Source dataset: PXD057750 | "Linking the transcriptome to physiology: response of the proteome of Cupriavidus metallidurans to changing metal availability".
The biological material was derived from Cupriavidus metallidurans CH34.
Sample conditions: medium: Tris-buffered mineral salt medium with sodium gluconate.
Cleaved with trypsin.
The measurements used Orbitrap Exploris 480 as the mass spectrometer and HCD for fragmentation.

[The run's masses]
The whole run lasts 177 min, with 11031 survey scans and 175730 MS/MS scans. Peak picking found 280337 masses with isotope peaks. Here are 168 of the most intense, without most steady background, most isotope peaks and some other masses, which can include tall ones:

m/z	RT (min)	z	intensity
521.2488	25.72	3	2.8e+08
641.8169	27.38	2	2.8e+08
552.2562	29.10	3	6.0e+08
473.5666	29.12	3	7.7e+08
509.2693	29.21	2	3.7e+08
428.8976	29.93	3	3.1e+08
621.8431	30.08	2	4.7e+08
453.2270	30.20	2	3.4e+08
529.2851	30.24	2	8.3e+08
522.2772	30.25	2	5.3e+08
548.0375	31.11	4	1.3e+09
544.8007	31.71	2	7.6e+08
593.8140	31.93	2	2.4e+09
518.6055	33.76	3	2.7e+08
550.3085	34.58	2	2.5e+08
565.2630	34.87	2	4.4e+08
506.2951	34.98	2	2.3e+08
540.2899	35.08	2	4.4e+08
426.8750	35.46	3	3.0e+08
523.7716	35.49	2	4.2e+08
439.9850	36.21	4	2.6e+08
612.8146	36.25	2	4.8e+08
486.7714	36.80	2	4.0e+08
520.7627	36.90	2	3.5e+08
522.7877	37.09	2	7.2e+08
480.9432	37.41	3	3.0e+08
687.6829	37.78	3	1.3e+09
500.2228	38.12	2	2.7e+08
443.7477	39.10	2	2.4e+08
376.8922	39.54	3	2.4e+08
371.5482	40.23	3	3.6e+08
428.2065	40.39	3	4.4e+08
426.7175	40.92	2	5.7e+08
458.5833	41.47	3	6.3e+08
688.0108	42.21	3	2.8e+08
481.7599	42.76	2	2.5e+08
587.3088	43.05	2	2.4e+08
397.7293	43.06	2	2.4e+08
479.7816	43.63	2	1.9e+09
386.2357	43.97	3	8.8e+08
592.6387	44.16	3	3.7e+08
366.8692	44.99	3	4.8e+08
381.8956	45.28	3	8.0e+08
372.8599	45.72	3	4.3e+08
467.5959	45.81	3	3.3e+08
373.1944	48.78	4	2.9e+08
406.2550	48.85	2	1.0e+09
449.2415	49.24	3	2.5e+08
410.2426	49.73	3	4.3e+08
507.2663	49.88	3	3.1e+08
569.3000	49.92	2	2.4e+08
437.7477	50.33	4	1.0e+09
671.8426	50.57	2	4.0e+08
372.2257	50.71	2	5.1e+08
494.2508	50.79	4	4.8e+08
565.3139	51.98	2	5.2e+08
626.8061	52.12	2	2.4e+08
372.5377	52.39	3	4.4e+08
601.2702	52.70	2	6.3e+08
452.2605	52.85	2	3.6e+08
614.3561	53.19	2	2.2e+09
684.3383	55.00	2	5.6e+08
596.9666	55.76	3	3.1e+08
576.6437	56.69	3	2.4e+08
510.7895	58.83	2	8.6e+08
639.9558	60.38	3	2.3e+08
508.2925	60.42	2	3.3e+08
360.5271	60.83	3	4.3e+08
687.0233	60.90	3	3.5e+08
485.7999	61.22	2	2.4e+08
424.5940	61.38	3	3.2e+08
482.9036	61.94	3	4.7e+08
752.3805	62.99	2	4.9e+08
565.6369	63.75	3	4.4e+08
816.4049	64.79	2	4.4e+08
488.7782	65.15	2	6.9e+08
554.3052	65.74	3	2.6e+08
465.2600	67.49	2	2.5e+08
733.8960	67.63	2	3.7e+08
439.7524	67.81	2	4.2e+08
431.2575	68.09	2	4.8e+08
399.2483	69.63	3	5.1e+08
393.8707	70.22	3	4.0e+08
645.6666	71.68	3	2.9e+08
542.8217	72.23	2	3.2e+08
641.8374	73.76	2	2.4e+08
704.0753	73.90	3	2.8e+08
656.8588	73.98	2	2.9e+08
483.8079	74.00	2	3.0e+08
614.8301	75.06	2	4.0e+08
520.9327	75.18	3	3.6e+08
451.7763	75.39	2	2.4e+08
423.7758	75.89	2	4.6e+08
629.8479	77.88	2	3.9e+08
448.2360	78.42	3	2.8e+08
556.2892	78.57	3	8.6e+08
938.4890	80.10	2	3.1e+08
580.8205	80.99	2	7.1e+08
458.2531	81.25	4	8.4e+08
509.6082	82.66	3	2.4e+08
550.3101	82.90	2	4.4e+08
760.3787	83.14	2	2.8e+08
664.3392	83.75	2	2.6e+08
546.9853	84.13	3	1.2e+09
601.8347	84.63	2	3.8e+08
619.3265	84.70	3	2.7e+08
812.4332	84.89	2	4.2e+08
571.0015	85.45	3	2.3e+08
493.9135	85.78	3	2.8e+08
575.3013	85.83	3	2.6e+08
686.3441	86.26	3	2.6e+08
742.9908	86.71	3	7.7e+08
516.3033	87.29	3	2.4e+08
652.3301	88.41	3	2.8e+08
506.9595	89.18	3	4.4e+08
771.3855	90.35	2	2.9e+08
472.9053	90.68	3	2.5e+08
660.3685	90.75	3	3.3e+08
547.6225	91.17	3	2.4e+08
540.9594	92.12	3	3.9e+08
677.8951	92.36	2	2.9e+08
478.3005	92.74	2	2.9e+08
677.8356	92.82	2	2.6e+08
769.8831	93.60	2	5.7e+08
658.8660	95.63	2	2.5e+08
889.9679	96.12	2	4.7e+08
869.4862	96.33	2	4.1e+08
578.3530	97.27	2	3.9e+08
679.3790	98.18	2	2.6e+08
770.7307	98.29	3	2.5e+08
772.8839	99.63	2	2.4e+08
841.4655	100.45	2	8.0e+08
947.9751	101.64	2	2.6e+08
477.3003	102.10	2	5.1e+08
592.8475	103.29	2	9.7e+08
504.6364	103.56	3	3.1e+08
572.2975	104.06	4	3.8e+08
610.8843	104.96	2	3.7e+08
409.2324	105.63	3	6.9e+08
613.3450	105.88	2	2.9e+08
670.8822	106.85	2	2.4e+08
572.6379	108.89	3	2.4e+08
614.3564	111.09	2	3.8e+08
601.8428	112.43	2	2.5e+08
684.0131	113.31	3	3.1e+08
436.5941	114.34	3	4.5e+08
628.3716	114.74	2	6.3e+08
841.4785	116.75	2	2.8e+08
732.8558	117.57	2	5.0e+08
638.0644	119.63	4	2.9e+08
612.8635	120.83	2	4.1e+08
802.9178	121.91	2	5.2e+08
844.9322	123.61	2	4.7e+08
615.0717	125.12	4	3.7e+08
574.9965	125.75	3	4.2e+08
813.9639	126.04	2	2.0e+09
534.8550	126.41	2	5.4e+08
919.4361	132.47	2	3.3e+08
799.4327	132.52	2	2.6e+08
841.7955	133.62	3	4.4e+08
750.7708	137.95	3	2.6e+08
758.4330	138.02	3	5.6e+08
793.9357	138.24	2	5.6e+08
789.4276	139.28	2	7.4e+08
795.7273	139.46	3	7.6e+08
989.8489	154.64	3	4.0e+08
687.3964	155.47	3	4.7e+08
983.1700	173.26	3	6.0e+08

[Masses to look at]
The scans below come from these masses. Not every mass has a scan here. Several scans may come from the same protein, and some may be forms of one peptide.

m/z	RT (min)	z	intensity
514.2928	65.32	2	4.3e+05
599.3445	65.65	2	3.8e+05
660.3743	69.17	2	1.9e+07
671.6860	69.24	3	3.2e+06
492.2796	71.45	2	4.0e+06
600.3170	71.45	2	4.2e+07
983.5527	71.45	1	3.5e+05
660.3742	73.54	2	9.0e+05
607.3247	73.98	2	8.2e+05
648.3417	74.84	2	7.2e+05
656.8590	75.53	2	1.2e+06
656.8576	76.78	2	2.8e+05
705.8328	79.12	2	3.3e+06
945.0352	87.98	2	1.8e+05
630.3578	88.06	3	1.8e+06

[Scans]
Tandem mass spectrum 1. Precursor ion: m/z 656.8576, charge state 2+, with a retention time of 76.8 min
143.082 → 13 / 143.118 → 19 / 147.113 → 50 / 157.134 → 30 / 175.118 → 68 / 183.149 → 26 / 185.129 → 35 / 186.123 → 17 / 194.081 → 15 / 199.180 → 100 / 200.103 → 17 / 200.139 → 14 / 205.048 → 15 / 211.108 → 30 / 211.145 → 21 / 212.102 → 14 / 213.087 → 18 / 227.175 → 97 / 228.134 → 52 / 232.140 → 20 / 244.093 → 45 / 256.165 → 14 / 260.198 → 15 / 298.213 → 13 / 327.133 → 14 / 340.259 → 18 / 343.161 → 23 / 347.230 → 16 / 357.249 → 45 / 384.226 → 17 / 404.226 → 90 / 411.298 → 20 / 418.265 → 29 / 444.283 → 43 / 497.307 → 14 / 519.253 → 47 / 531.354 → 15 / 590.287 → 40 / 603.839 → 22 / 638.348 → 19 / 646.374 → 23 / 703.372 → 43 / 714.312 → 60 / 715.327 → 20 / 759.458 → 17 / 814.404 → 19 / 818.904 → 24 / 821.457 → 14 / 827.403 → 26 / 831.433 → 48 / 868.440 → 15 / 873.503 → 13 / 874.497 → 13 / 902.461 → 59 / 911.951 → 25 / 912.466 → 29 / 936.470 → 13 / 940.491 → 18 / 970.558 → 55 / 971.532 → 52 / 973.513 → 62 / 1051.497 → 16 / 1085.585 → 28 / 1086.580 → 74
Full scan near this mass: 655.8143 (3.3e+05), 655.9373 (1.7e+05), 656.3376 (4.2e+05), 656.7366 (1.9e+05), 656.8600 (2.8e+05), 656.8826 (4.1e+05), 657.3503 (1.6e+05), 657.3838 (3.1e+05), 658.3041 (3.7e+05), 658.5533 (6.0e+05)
Top candidate: VQDPNIDLASIK
Assignment confidence: 0.99
From: Copper-binding protein (Rmet_0422, Q1LRB8)
Fragment ions: 147.113 [y1], 260.198 [y2], 347.230 [y3], 418.265 [y4], 531.354 [y5], 646.374 [y6], 759.458 [y7], 873.503 [y8], 970.558 [y9], 1085.585 [y10], 228.134 [b2], 343.161 [b3], 211.108 [b2-NH3], 200.139 [a2]

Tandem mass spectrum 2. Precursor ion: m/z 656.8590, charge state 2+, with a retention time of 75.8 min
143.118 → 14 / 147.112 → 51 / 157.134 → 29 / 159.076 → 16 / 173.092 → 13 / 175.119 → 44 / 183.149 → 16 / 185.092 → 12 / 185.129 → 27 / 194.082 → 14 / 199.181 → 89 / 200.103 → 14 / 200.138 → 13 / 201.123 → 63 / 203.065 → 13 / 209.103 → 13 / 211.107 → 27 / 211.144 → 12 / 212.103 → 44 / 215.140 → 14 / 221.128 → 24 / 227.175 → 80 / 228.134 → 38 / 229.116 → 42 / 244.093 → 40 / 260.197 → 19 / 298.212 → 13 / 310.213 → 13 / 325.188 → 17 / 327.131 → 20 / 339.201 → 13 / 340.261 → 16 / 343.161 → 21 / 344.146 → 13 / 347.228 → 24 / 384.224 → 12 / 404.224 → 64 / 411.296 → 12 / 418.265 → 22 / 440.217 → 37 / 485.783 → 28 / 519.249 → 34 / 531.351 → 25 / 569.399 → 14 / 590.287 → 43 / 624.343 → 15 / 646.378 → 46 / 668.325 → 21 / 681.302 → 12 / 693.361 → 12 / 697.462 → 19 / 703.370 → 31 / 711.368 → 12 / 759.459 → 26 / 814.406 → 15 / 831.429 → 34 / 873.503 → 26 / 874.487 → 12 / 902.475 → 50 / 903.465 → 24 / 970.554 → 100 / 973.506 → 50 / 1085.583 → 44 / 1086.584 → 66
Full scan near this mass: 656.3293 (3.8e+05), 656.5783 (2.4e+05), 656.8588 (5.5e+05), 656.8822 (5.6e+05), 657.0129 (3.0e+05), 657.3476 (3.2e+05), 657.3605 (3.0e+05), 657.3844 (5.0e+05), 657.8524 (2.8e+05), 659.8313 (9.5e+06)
The same precursor as scan 1. Shared peaks include that scan's y3, y4, y5, y6, y7, y8, y9 and y10.
Top candidate: VQDPNIDLASIK
Assignment confidence: 0.99
From: Copper-binding protein (Rmet_0422, Q1LRB8)
Fragment ions: 147.112 [y1], 260.197 [y2], 347.228 [y3], 418.265 [y4], 531.351 [y5], 646.378 [y6], 759.459 [y7], 873.503 [y8], 970.554 [y9], 485.783 [y9^2], 1085.583 [y10], 228.134 [b2], 343.161 [b3], 440.217 [b4], 211.107 [b2-NH3], 200.138 [a2], 325.188 [internal PNI], 327.131 [internal DPN]

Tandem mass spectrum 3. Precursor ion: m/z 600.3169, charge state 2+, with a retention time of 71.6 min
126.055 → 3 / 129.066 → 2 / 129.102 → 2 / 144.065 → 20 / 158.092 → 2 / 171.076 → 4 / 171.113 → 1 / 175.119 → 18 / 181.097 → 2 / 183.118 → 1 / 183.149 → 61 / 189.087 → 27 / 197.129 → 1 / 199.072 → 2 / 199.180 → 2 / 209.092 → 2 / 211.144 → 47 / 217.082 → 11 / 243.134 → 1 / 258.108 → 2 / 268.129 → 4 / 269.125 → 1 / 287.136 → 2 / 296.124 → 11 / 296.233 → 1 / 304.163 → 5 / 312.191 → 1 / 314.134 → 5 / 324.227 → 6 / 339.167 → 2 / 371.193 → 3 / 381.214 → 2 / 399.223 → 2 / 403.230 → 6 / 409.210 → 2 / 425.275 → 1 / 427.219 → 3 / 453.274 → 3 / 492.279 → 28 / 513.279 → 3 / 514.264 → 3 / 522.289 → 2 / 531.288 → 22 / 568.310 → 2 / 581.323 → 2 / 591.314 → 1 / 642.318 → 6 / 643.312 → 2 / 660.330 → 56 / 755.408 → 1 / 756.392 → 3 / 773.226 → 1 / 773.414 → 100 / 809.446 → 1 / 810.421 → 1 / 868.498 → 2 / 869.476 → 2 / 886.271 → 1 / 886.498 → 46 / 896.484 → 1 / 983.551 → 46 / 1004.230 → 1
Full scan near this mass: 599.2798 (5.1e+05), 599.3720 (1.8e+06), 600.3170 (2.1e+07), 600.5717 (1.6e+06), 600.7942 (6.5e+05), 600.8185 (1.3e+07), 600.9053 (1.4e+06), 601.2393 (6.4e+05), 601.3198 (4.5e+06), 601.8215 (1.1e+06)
Top candidate: DTPLLEQVER
Assignment confidence: 0.99
From: Copper-binding protein (Rmet_0422, Q1LRB8)
Fragment ions: 175.119 [y1], 304.163 [y2], 403.230 [y3], 531.288 [y4], 660.330 [y5], 773.414 [y6], 886.498 [y7], 983.551 [y8], 492.279 [y8^2], 217.082 [b2], 314.134 [b3], 427.219 [b4], 158.092 [y1-NH3], 287.136 [y2-NH3], 513.279 [y4-H2O], 514.264 [y4-NH3], 642.318 [y5-H2O], 755.408 [y6-H2O], 756.392 [y6-NH3], 869.476 [y7-NH3], 199.072 [b2-H2O], 296.124 [b3-H2O], 409.210 [b4-H2O], 522.289 [b5-H2O], 189.087 [a2], 399.223 [a4], 591.314 [parent-H2O^2], 183.149 [internal PL-CO], 211.144 [internal PL], 243.134 [internal LE], 258.108 [internal EQ], 312.191 [internal TPL], 324.227 [internal PLL], 371.193 [internal LEQ], 425.275 [internal TPLL], 453.274 [internal PLLE]

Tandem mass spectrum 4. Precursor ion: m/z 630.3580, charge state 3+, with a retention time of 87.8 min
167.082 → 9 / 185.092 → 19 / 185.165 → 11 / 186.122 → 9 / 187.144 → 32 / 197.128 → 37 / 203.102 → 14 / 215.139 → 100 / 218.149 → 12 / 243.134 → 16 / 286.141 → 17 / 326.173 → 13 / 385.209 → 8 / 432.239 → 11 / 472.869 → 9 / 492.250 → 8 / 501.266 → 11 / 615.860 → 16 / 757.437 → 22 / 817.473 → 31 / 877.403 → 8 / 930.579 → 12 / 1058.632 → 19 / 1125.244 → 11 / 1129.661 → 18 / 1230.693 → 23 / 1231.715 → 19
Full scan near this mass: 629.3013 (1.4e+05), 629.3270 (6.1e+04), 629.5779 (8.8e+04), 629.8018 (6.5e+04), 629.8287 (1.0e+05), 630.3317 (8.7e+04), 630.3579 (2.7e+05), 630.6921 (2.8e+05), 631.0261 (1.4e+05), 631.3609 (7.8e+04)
Top candidate: EITTTITAQITK[Carbamidomethyl]VDVAK
Assignment confidence: 0.70
Other contenders: anything else (0.30)
From: Copper-binding protein (Rmet_0422, Q1LRB8), if the peptide is right
Fragment ions: 218.149 [y2], 432.239 [y4], 817.473 [y7], 930.579 [y8], 1058.632 [y9], 1129.661 [y10], 1230.693 [y11], 615.860 [y11^2], 243.134 [b2], 326.173 [b3-H2O], 215.139 [a2], 185.092 [internal TT-H2O], 203.102 [internal TT], 286.141 [internal DVA], 385.209 [internal VDVA], 501.266 [internal TK[Carbamidomethyl]VD]

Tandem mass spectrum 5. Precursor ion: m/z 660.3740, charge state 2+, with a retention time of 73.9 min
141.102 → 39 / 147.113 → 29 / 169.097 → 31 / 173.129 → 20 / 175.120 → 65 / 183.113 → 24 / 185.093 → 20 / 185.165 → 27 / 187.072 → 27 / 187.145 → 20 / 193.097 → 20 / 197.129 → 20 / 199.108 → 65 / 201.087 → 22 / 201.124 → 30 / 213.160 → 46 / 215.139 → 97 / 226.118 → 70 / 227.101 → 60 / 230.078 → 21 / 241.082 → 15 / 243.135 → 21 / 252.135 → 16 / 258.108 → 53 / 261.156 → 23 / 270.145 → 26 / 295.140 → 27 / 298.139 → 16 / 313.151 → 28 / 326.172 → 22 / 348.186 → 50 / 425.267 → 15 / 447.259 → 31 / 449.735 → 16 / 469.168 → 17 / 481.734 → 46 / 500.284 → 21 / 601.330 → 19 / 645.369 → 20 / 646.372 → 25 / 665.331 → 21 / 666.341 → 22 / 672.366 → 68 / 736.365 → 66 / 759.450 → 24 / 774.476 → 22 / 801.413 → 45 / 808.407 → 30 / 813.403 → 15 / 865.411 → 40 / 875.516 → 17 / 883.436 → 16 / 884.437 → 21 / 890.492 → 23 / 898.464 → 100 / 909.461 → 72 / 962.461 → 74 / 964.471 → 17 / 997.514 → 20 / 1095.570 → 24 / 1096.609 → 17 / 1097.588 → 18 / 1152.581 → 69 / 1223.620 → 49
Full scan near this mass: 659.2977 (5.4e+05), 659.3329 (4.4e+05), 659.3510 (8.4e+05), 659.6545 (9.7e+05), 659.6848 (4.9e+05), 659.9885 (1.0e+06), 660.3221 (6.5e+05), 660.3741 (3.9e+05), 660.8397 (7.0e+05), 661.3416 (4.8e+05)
Top candidate: EITTTITAQITK
Assignment confidence: 0.90
From: Copper-binding protein (Rmet_0422, Q1LRB8)
Fragment ions: 147.113 [y1], 774.476 [y7], 875.516 [y8], 243.135 [b2], 326.172 [b3-H2O], 215.139 [a2]

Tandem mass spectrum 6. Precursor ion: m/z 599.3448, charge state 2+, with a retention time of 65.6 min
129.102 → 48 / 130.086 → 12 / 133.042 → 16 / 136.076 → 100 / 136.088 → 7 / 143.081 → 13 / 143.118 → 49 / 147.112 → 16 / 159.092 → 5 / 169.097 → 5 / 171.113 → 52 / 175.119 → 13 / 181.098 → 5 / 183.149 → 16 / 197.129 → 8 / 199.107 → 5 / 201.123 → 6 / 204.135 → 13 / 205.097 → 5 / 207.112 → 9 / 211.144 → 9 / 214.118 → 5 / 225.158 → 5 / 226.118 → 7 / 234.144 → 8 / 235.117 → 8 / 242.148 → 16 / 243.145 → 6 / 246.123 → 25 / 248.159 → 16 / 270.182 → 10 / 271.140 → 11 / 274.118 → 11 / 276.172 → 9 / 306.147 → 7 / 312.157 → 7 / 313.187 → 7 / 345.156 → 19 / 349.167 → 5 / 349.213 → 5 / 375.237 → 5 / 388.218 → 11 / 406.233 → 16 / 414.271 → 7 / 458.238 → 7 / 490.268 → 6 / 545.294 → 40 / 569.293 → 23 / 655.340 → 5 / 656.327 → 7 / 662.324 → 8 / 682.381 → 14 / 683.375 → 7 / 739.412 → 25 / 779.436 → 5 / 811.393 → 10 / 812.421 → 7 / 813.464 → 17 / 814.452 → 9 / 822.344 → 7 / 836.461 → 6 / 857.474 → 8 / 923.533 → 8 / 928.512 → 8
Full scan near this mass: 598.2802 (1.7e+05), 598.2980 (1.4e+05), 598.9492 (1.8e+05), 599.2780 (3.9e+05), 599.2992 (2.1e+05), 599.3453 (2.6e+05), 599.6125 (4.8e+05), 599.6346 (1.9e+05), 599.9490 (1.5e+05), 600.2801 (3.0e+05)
Top candidate: AVVAALQPVDSK
Assignment confidence: 0.99
From: Copper-binding protein (Rmet_0422, Q1LRB8)
Fragment ions: 147.112 [y1], 234.144 [y2], 349.167 [y3], 545.294 [y5], 857.474 [y8], 928.512 [y9], 171.113 [b2], 270.182 [b3], 129.102 [y1-H2O], 130.086 [y1-NH3], 655.340 [y6-H2O], 656.327 [y6-NH3], 143.118 [a2], 242.148 [internal VAA], 312.157 [internal PVD], 313.187 [internal ALQ]

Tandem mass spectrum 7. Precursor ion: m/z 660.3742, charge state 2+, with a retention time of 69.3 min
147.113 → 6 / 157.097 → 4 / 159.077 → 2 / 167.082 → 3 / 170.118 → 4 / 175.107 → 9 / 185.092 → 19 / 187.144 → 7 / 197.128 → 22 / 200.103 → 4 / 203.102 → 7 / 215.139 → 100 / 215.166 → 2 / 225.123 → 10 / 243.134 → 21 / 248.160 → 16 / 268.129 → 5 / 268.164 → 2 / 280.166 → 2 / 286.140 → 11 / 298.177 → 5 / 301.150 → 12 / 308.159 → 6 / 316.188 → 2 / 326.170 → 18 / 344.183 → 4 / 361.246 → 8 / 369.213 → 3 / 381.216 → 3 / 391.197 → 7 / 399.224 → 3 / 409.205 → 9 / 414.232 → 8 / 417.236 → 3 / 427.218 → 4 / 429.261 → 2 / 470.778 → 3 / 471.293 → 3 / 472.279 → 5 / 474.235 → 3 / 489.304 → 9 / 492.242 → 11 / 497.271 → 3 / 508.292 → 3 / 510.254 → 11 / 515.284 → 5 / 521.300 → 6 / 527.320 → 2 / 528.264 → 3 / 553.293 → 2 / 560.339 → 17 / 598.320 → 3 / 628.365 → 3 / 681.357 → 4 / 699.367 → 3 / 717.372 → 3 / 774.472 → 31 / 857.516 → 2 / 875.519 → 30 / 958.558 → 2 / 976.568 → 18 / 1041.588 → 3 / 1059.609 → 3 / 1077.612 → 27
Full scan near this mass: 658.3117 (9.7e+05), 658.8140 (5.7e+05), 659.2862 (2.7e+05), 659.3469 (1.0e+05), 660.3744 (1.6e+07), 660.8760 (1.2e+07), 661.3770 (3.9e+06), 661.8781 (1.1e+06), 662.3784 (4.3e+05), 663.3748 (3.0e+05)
The same precursor as scan 5, but 5 min earlier. The peaks in common include scan 5's b2, y1, y7 and y8.
Top candidate: EITTTITAQITK
Assignment confidence: 0.99
From: Copper-binding protein (Rmet_0422, Q1LRB8)
Fragment ions: 147.113 [y1], 248.160 [y2], 361.246 [y3], 489.304 [y4], 560.339 [y5], 774.472 [y7], 875.519 [y8], 976.568 [y9], 1077.612 [y10], 243.134 [b2], 344.183 [b3], 471.293 [y4-H2O], 472.279 [y4-NH3], 857.516 [y8-H2O], 429.261 [y8-H2O^2], 958.558 [y9-H2O], 1059.609 [y10-H2O], 225.123 [b2-H2O], 326.170 [b3-H2O], 427.218 [b4-H2O], 528.264 [b5-H2O], 215.139 [a2], 316.188 [a3], 175.107 [internal TT-CO], 185.092 [internal TT-H2O], 200.103 [internal AQ], 203.102 [internal TT], 301.150 [internal TAQ], 414.232 [internal ITAQ], 417.236 [internal ITTT]

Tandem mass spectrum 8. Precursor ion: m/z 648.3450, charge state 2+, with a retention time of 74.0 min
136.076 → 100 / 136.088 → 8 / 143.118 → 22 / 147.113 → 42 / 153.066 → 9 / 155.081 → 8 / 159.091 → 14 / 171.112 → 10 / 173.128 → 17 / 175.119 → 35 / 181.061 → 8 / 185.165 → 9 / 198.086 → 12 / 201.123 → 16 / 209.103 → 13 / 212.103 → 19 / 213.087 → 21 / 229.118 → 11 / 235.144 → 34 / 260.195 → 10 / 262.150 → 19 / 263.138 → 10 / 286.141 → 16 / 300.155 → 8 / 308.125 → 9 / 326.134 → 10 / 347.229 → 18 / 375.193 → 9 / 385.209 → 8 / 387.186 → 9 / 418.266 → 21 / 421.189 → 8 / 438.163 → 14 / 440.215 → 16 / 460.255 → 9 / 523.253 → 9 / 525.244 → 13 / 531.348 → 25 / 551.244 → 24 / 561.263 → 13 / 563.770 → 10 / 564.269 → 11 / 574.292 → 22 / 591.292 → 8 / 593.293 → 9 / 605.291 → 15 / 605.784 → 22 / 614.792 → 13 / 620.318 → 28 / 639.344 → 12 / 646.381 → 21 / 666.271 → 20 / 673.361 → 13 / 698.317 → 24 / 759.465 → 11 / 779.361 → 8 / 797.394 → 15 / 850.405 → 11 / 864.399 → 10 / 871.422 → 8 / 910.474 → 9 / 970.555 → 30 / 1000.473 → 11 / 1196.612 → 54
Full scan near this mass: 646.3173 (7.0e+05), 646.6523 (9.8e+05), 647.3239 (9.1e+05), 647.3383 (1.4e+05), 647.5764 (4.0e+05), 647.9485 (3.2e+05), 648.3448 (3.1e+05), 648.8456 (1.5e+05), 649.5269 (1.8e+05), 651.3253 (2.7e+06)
Compared with scan 1, this peptide measures about 17.03 Da lighter. The peaks in common include scan 1's y1, y2, y3, y4, y5, y6, y7 and y9. Shifted by that mass: scan 1's b3 to 326.134.
Top candidate: VQ[Ammonia-loss]DPNIDLASIK
Assignment confidence: 0.70
Other contenders: anything else (0.30)
From: Copper-binding protein (Rmet_0422, Q1LRB8), if the peptide is right
Fragment ions: 147.113 [y1], 260.195 [y2], 347.229 [y3], 418.266 [y4], 531.348 [y5], 646.381 [y6], 759.465 [y7], 970.555 [y9], 1196.612 [y11], 326.134 [b3], 308.125 [b3-H2O], 639.344 [parent-H2O^2], 300.155 [internal DLA], 387.186 [internal DLAS], 438.163 [internal Q[Ammonia-loss]DPN], 440.215 [internal DPNI]

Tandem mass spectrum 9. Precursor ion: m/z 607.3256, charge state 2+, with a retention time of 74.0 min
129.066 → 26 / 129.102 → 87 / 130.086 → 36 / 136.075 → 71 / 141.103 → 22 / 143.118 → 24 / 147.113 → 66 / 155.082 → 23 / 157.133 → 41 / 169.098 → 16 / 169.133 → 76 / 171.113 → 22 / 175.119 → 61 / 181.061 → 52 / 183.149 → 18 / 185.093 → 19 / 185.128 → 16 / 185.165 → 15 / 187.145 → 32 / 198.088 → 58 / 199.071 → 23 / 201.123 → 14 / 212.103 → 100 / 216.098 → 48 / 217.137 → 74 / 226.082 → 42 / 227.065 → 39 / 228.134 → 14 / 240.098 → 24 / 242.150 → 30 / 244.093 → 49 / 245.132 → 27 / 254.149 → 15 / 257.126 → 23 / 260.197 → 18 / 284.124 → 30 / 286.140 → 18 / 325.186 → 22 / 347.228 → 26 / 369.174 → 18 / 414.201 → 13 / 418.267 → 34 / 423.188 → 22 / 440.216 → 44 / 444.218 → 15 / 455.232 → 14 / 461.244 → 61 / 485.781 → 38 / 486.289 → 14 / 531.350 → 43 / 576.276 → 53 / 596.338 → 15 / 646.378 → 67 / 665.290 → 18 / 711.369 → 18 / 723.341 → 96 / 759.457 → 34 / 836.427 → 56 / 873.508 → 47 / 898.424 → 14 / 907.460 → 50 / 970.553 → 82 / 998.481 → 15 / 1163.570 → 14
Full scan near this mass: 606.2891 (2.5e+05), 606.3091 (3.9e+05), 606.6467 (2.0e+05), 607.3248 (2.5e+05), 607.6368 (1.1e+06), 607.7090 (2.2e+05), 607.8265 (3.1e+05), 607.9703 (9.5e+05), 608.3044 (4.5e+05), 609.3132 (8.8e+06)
Against scan 1, the neutral mass is about 99.06 Da lighter. Shared peaks include scan 1's y2, y3, y4, y5, y6, y7, y8 and y9. Shifted by that mass: that scan's b3 to 244.093 (b2 here).
Top candidate: QDPNIDLASIK
Assignment confidence: 0.99
From: Copper-binding protein (Rmet_0422, Q1LRB8)
Fragment ions: 147.113 [y1], 260.197 [y2], 347.228 [y3], 418.267 [y4], 531.350 [y5], 646.378 [y6], 759.457 [y7], 873.508 [y8], 970.553 [y9], 485.781 [y9^2], 244.093 [b2], 129.102 [y1-H2O], 130.086 [y1-NH3], 226.082 [b2-H2O], 227.065 [b2-NH3], 665.290 [b6-H2O], 216.098 [a2], 325.186 [internal PNI], 440.216 [internal DPNI]

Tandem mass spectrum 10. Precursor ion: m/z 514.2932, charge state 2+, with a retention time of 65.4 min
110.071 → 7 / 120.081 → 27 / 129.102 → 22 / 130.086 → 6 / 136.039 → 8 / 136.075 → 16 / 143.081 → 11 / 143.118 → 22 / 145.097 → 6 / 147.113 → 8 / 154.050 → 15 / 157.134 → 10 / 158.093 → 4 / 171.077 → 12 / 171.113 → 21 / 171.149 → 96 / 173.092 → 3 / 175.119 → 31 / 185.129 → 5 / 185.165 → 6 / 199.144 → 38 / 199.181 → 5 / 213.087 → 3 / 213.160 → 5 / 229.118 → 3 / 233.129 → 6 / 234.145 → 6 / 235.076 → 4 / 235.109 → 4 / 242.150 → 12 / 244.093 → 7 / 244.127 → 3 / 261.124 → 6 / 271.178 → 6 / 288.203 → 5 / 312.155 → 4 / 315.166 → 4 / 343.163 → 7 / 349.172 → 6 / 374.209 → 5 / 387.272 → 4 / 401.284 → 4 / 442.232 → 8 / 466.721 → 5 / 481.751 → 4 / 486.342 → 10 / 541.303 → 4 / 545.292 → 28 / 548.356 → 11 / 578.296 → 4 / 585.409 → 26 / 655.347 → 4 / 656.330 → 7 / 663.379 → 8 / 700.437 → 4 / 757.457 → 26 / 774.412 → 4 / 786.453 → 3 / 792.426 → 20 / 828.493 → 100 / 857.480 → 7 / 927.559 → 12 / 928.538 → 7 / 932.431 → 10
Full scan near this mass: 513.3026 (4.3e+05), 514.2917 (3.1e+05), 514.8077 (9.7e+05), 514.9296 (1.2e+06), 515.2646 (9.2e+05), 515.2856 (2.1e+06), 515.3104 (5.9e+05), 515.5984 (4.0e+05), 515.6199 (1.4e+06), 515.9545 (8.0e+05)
Relative to scan 6, the neutral mass is about 170.10 Da lighter. The peaks in common include scan 6's y1, y2, y3, y5 and y8.
Top candidate: VAALQPVDSK
Assignment confidence: 0.99
From: Copper-binding protein (Rmet_0422, Q1LRB8)
Fragment ions: 147.113 [y1], 234.145 [y2], 349.172 [y3], 545.292 [y5], 857.480 [y8], 171.113 [b2], 242.150 [b3], 129.102 [y1-H2O], 130.086 [y1-NH3], 655.347 [y6-H2O], 656.330 [y6-NH3], 143.118 [a2]

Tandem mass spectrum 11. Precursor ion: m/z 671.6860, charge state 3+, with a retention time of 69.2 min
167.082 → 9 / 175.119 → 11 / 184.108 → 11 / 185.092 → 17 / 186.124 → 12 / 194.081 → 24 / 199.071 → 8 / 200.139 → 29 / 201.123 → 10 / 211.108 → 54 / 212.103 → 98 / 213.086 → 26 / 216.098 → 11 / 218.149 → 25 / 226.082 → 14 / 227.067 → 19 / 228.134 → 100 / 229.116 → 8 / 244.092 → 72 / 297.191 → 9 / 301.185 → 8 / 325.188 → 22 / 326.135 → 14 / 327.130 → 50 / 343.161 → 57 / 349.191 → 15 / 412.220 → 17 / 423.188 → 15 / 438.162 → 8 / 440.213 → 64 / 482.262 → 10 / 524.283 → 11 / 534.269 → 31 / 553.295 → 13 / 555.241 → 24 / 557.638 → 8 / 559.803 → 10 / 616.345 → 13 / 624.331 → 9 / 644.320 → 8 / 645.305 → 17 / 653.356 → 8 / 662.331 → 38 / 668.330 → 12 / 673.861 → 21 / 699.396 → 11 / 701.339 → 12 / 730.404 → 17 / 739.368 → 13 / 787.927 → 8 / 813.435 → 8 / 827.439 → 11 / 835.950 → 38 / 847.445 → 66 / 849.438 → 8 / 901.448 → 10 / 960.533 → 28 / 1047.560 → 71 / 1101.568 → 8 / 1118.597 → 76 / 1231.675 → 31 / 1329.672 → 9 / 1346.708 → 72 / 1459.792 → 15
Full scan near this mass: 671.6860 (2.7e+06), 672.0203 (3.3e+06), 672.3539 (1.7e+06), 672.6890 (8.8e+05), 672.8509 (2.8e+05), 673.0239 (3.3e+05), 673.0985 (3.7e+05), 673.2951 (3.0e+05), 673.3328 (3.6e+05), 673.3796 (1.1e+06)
Relative to scan 2, the neutral mass is about 700.33 Da heavier. Shared peaks include that scan's b2, b3 and b4. Shifted by that mass: scan 2's y1 to 847.445 (y7 here), y2 to 960.533 (y8 here), y3 to 1047.560 (y9 here), y4 to 1118.597 (y10 here), y5 to 1231.675 (y11 here).
Top candidate: VQDPNIDLASIK[Carbamidomethyl]QGQMAK
Assignment confidence: 0.90
From: Copper-binding protein (Rmet_0422, Q1LRB8)
Fragment ions: 218.149 [y2], 349.191 [y3], 534.269 [y5], 662.331 [y6], 847.445 [y7], 960.533 [y8], 1047.560 [y9], 524.283 [y9^2], 1118.597 [y10], 559.803 [y10^2], 1231.675 [y11], 616.345 [y11^2], 1346.708 [y12], 673.861 [y12^2], 1459.792 [y13], 730.404 [y13^2], 835.950 [y15^2], 557.638 [y15^3], 228.134 [b2], 343.161 [b3], 440.213 [b4], 201.123 [y2-NH3], 645.305 [y6-NH3], 1101.568 [y10-NH3], 1329.672 [y12-NH3], 827.439 [y15-NH3^2], 211.108 [b2-NH3], 326.135 [b3-NH3], 423.188 [b4-NH3], 200.139 [a2], 412.220 [a4], 184.108 [internal PN-CO], 185.092 [internal DP-CO], 212.103 [internal PN], 213.086 [internal DP], 216.098 [internal QD-CO], 229.116 [internal ID], 244.092 [internal QD], 325.188 [internal PNI], 327.130 [internal DPN], 553.295 [internal PNIDL], 624.331 [internal PNIDLA]

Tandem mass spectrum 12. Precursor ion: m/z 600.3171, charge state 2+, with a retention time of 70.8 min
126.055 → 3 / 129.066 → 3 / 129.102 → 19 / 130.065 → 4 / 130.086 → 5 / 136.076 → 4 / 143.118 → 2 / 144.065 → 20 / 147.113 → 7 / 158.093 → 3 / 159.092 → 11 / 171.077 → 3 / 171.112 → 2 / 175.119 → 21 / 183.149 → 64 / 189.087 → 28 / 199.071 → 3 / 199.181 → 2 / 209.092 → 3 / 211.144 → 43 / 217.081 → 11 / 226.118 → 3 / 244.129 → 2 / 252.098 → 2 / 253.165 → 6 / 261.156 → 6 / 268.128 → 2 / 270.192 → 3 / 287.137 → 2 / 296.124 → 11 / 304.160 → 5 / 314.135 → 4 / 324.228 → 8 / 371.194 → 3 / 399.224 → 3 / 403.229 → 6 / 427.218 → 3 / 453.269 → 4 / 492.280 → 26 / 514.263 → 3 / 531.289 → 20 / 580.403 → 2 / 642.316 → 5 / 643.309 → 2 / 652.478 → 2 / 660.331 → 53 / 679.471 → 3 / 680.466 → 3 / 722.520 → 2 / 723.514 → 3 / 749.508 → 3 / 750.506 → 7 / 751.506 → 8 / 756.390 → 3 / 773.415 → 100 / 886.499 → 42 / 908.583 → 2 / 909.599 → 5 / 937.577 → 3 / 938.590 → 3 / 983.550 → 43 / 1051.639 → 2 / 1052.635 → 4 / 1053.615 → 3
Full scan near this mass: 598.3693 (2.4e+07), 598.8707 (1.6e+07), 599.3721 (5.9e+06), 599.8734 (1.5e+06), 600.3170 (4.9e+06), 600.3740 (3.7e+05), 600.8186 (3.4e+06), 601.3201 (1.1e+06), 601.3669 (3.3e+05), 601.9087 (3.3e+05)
Same precursor as scan 3. Recurring here: scan 3's y2, y3, y4, y5, y6, y7, y8 and y8^2.
Top candidate: DTPLLEQVER
Assignment confidence: 0.99
From: Copper-binding protein (Rmet_0422, Q1LRB8)
Fragment ions: 175.119 [y1], 304.160 [y2], 403.229 [y3], 531.289 [y4], 660.331 [y5], 773.415 [y6], 886.499 [y7], 983.550 [y8], 492.280 [y8^2], 217.081 [b2], 314.135 [b3], 427.218 [b4], 158.093 [y1-NH3], 287.137 [y2-NH3], 514.263 [y4-NH3], 642.316 [y5-H2O], 643.309 [y5-NH3], 756.390 [y6-NH3], 199.071 [b2-H2O], 296.124 [b3-H2O], 189.087 [a2], 399.224 [a4], 183.149 [internal PL-CO], 211.144 [internal PL], 324.228 [internal PLL], 371.194 [internal LEQ], 453.269 [internal PLLE]

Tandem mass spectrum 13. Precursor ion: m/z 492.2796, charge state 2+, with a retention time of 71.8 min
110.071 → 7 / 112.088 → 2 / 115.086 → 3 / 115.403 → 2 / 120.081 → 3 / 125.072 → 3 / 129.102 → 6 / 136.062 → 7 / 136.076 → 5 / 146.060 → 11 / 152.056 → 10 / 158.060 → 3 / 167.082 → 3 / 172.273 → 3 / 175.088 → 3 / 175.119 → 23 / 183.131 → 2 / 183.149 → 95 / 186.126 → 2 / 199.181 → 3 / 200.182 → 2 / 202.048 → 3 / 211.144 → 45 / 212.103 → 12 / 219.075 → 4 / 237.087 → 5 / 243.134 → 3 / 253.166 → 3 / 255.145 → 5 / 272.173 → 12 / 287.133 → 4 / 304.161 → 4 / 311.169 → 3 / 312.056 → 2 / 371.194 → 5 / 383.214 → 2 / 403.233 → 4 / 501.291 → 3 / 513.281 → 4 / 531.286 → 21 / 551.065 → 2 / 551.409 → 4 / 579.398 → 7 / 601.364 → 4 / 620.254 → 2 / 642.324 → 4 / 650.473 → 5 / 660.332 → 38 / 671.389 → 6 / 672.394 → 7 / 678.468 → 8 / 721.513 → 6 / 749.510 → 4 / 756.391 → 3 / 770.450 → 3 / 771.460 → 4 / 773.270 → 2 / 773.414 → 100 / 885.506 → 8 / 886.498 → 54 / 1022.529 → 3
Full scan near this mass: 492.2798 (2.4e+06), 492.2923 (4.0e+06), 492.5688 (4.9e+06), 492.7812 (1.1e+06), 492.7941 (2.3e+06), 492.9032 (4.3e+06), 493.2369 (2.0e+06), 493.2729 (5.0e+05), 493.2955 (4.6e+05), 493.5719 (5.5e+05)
Compared with scan 3, this peptide measures about 216.07 Da lighter. The two peak together, so the shorter may have broken off the longer in the ion source. Shared peaks include scan 3's y1, y2, y3, y4, y5, y6 and y7. Shifted by that mass: that scan's b4 to 211.144 (b2 here).
Top candidate: PLLEQVER
Assignment confidence: 0.99
From: Copper-binding protein (Rmet_0422, Q1LRB8)
Fragment ions: 175.119 [y1], 304.161 [y2], 403.233 [y3], 531.286 [y4], 660.332 [y5], 773.414 [y6], 886.498 [y7], 211.144 [b2], 287.133 [y2-NH3], 513.281 [y4-H2O], 642.324 [y5-H2O], 756.391 [y6-NH3], 183.149 [a2], 243.134 [internal LE], 371.194 [internal LEQ], 112.088 [immonium R-NH3]

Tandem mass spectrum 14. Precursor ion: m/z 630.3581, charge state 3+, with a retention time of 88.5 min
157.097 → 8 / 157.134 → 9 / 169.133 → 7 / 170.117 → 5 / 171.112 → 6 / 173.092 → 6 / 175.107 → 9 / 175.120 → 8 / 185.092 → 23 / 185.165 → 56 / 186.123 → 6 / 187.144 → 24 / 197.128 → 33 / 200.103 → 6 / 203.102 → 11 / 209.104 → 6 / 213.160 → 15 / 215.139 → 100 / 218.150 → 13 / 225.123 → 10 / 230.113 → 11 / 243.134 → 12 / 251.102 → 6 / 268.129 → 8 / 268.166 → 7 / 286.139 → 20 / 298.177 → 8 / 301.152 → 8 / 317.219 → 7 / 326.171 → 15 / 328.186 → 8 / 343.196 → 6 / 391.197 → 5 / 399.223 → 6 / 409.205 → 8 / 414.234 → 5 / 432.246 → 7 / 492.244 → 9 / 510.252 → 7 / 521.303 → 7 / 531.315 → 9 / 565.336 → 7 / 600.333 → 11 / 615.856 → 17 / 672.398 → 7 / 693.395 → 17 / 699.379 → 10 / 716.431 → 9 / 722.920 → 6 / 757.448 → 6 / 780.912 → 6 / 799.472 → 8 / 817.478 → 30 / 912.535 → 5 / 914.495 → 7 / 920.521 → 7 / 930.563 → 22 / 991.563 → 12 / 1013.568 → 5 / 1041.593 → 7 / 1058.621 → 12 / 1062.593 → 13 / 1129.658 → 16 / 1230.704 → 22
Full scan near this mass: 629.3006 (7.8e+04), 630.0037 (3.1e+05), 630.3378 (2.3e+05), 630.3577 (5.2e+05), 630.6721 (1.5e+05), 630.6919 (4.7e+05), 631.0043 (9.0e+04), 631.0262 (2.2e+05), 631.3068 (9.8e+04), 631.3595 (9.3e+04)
Against scan 7, the neutral mass is about 569.32 Da heavier. Shared peaks include scan 7's b2. Shifted by that mass: that scan's y1 to 716.431 (y6 here), y2 to 817.478 (y7 here), y3 to 930.563 (y8 here), y4 to 1058.621 (y9 here), y5 to 1129.658 (y10 here).
Top candidate: EITTTITAQITK[Carbamidomethyl]VDVAK
Assignment confidence: 0.90
From: Copper-binding protein (Rmet_0422, Q1LRB8)
Fragment ions: 218.150 [y2], 317.219 [y3], 432.246 [y4], 531.315 [y5], 716.431 [y6], 817.478 [y7], 930.563 [y8], 1058.621 [y9], 1129.658 [y10], 565.336 [y10^2], 1230.704 [y11], 615.856 [y11^2], 672.398 [y12^2], 722.920 [y13^2], 243.134 [b2], 414.234 [y4-H2O], 799.472 [y7-H2O], 1041.593 [y9-NH3], 521.303 [y9-NH3^2], 225.123 [b2-H2O], 326.171 [b3-H2O], 215.139 [a2], 171.112 [internal VA], 173.092 [internal TA], 175.107 [internal TT-CO], 185.092 [internal TT-H2O], 200.103 [internal AQ], 203.102 [internal TT], 286.139 [internal DVA], 301.152 [internal TAQ], 343.196 [internal QIT]

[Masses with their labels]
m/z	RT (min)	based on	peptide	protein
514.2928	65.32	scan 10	VAALQPVDSK	Copper-binding protein (Q1LRB8)
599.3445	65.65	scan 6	AVVAALQPVDSK	Copper-binding protein (Q1LRB8)
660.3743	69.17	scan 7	EITTTITAQITK	Copper-binding protein (Q1LRB8)
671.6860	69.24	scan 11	VQDPNIDLASIK[Carbamidomethyl]QGQMAK	Copper-binding protein (Q1LRB8)
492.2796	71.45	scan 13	PLLEQVER	Copper-binding protein (Q1LRB8)
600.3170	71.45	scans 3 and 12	DTPLLEQVER	Copper-binding protein (Q1LRB8)
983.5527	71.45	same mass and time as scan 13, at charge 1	PLLEQVER	Copper-binding protein (Q1LRB8)
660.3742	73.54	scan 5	EITTTITAQITK	Copper-binding protein (Q1LRB8)
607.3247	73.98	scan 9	QDPNIDLASIK	Copper-binding protein (Q1LRB8)
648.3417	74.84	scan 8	VQ[Ammonia-loss]DPNIDLASIK (uncertain)	Copper-binding protein (Q1LRB8), if the peptide is right
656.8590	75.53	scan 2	VQDPNIDLASIK	Copper-binding protein (Q1LRB8)
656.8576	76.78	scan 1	VQDPNIDLASIK	Copper-binding protein (Q1LRB8)
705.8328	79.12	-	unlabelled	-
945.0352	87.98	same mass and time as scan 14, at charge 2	EITTTITAQITK[Carbamidomethyl]VDVAK	Copper-binding protein (Q1LRB8)
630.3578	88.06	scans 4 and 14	EITTTITAQITK[Carbamidomethyl]VDVAK	Copper-binding protein (Q1LRB8)

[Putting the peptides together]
- Scans 1, 2, 3, 5, 6, 7, 9, 10, 11, 12, 13 and 14: 9 peptides of Copper-binding protein (Rmet_0422, Q1LRB8). These scans cover residues 100-121, 136-152 and 169-186 of its 203 residues. Scans 4 and 8 may belong here too.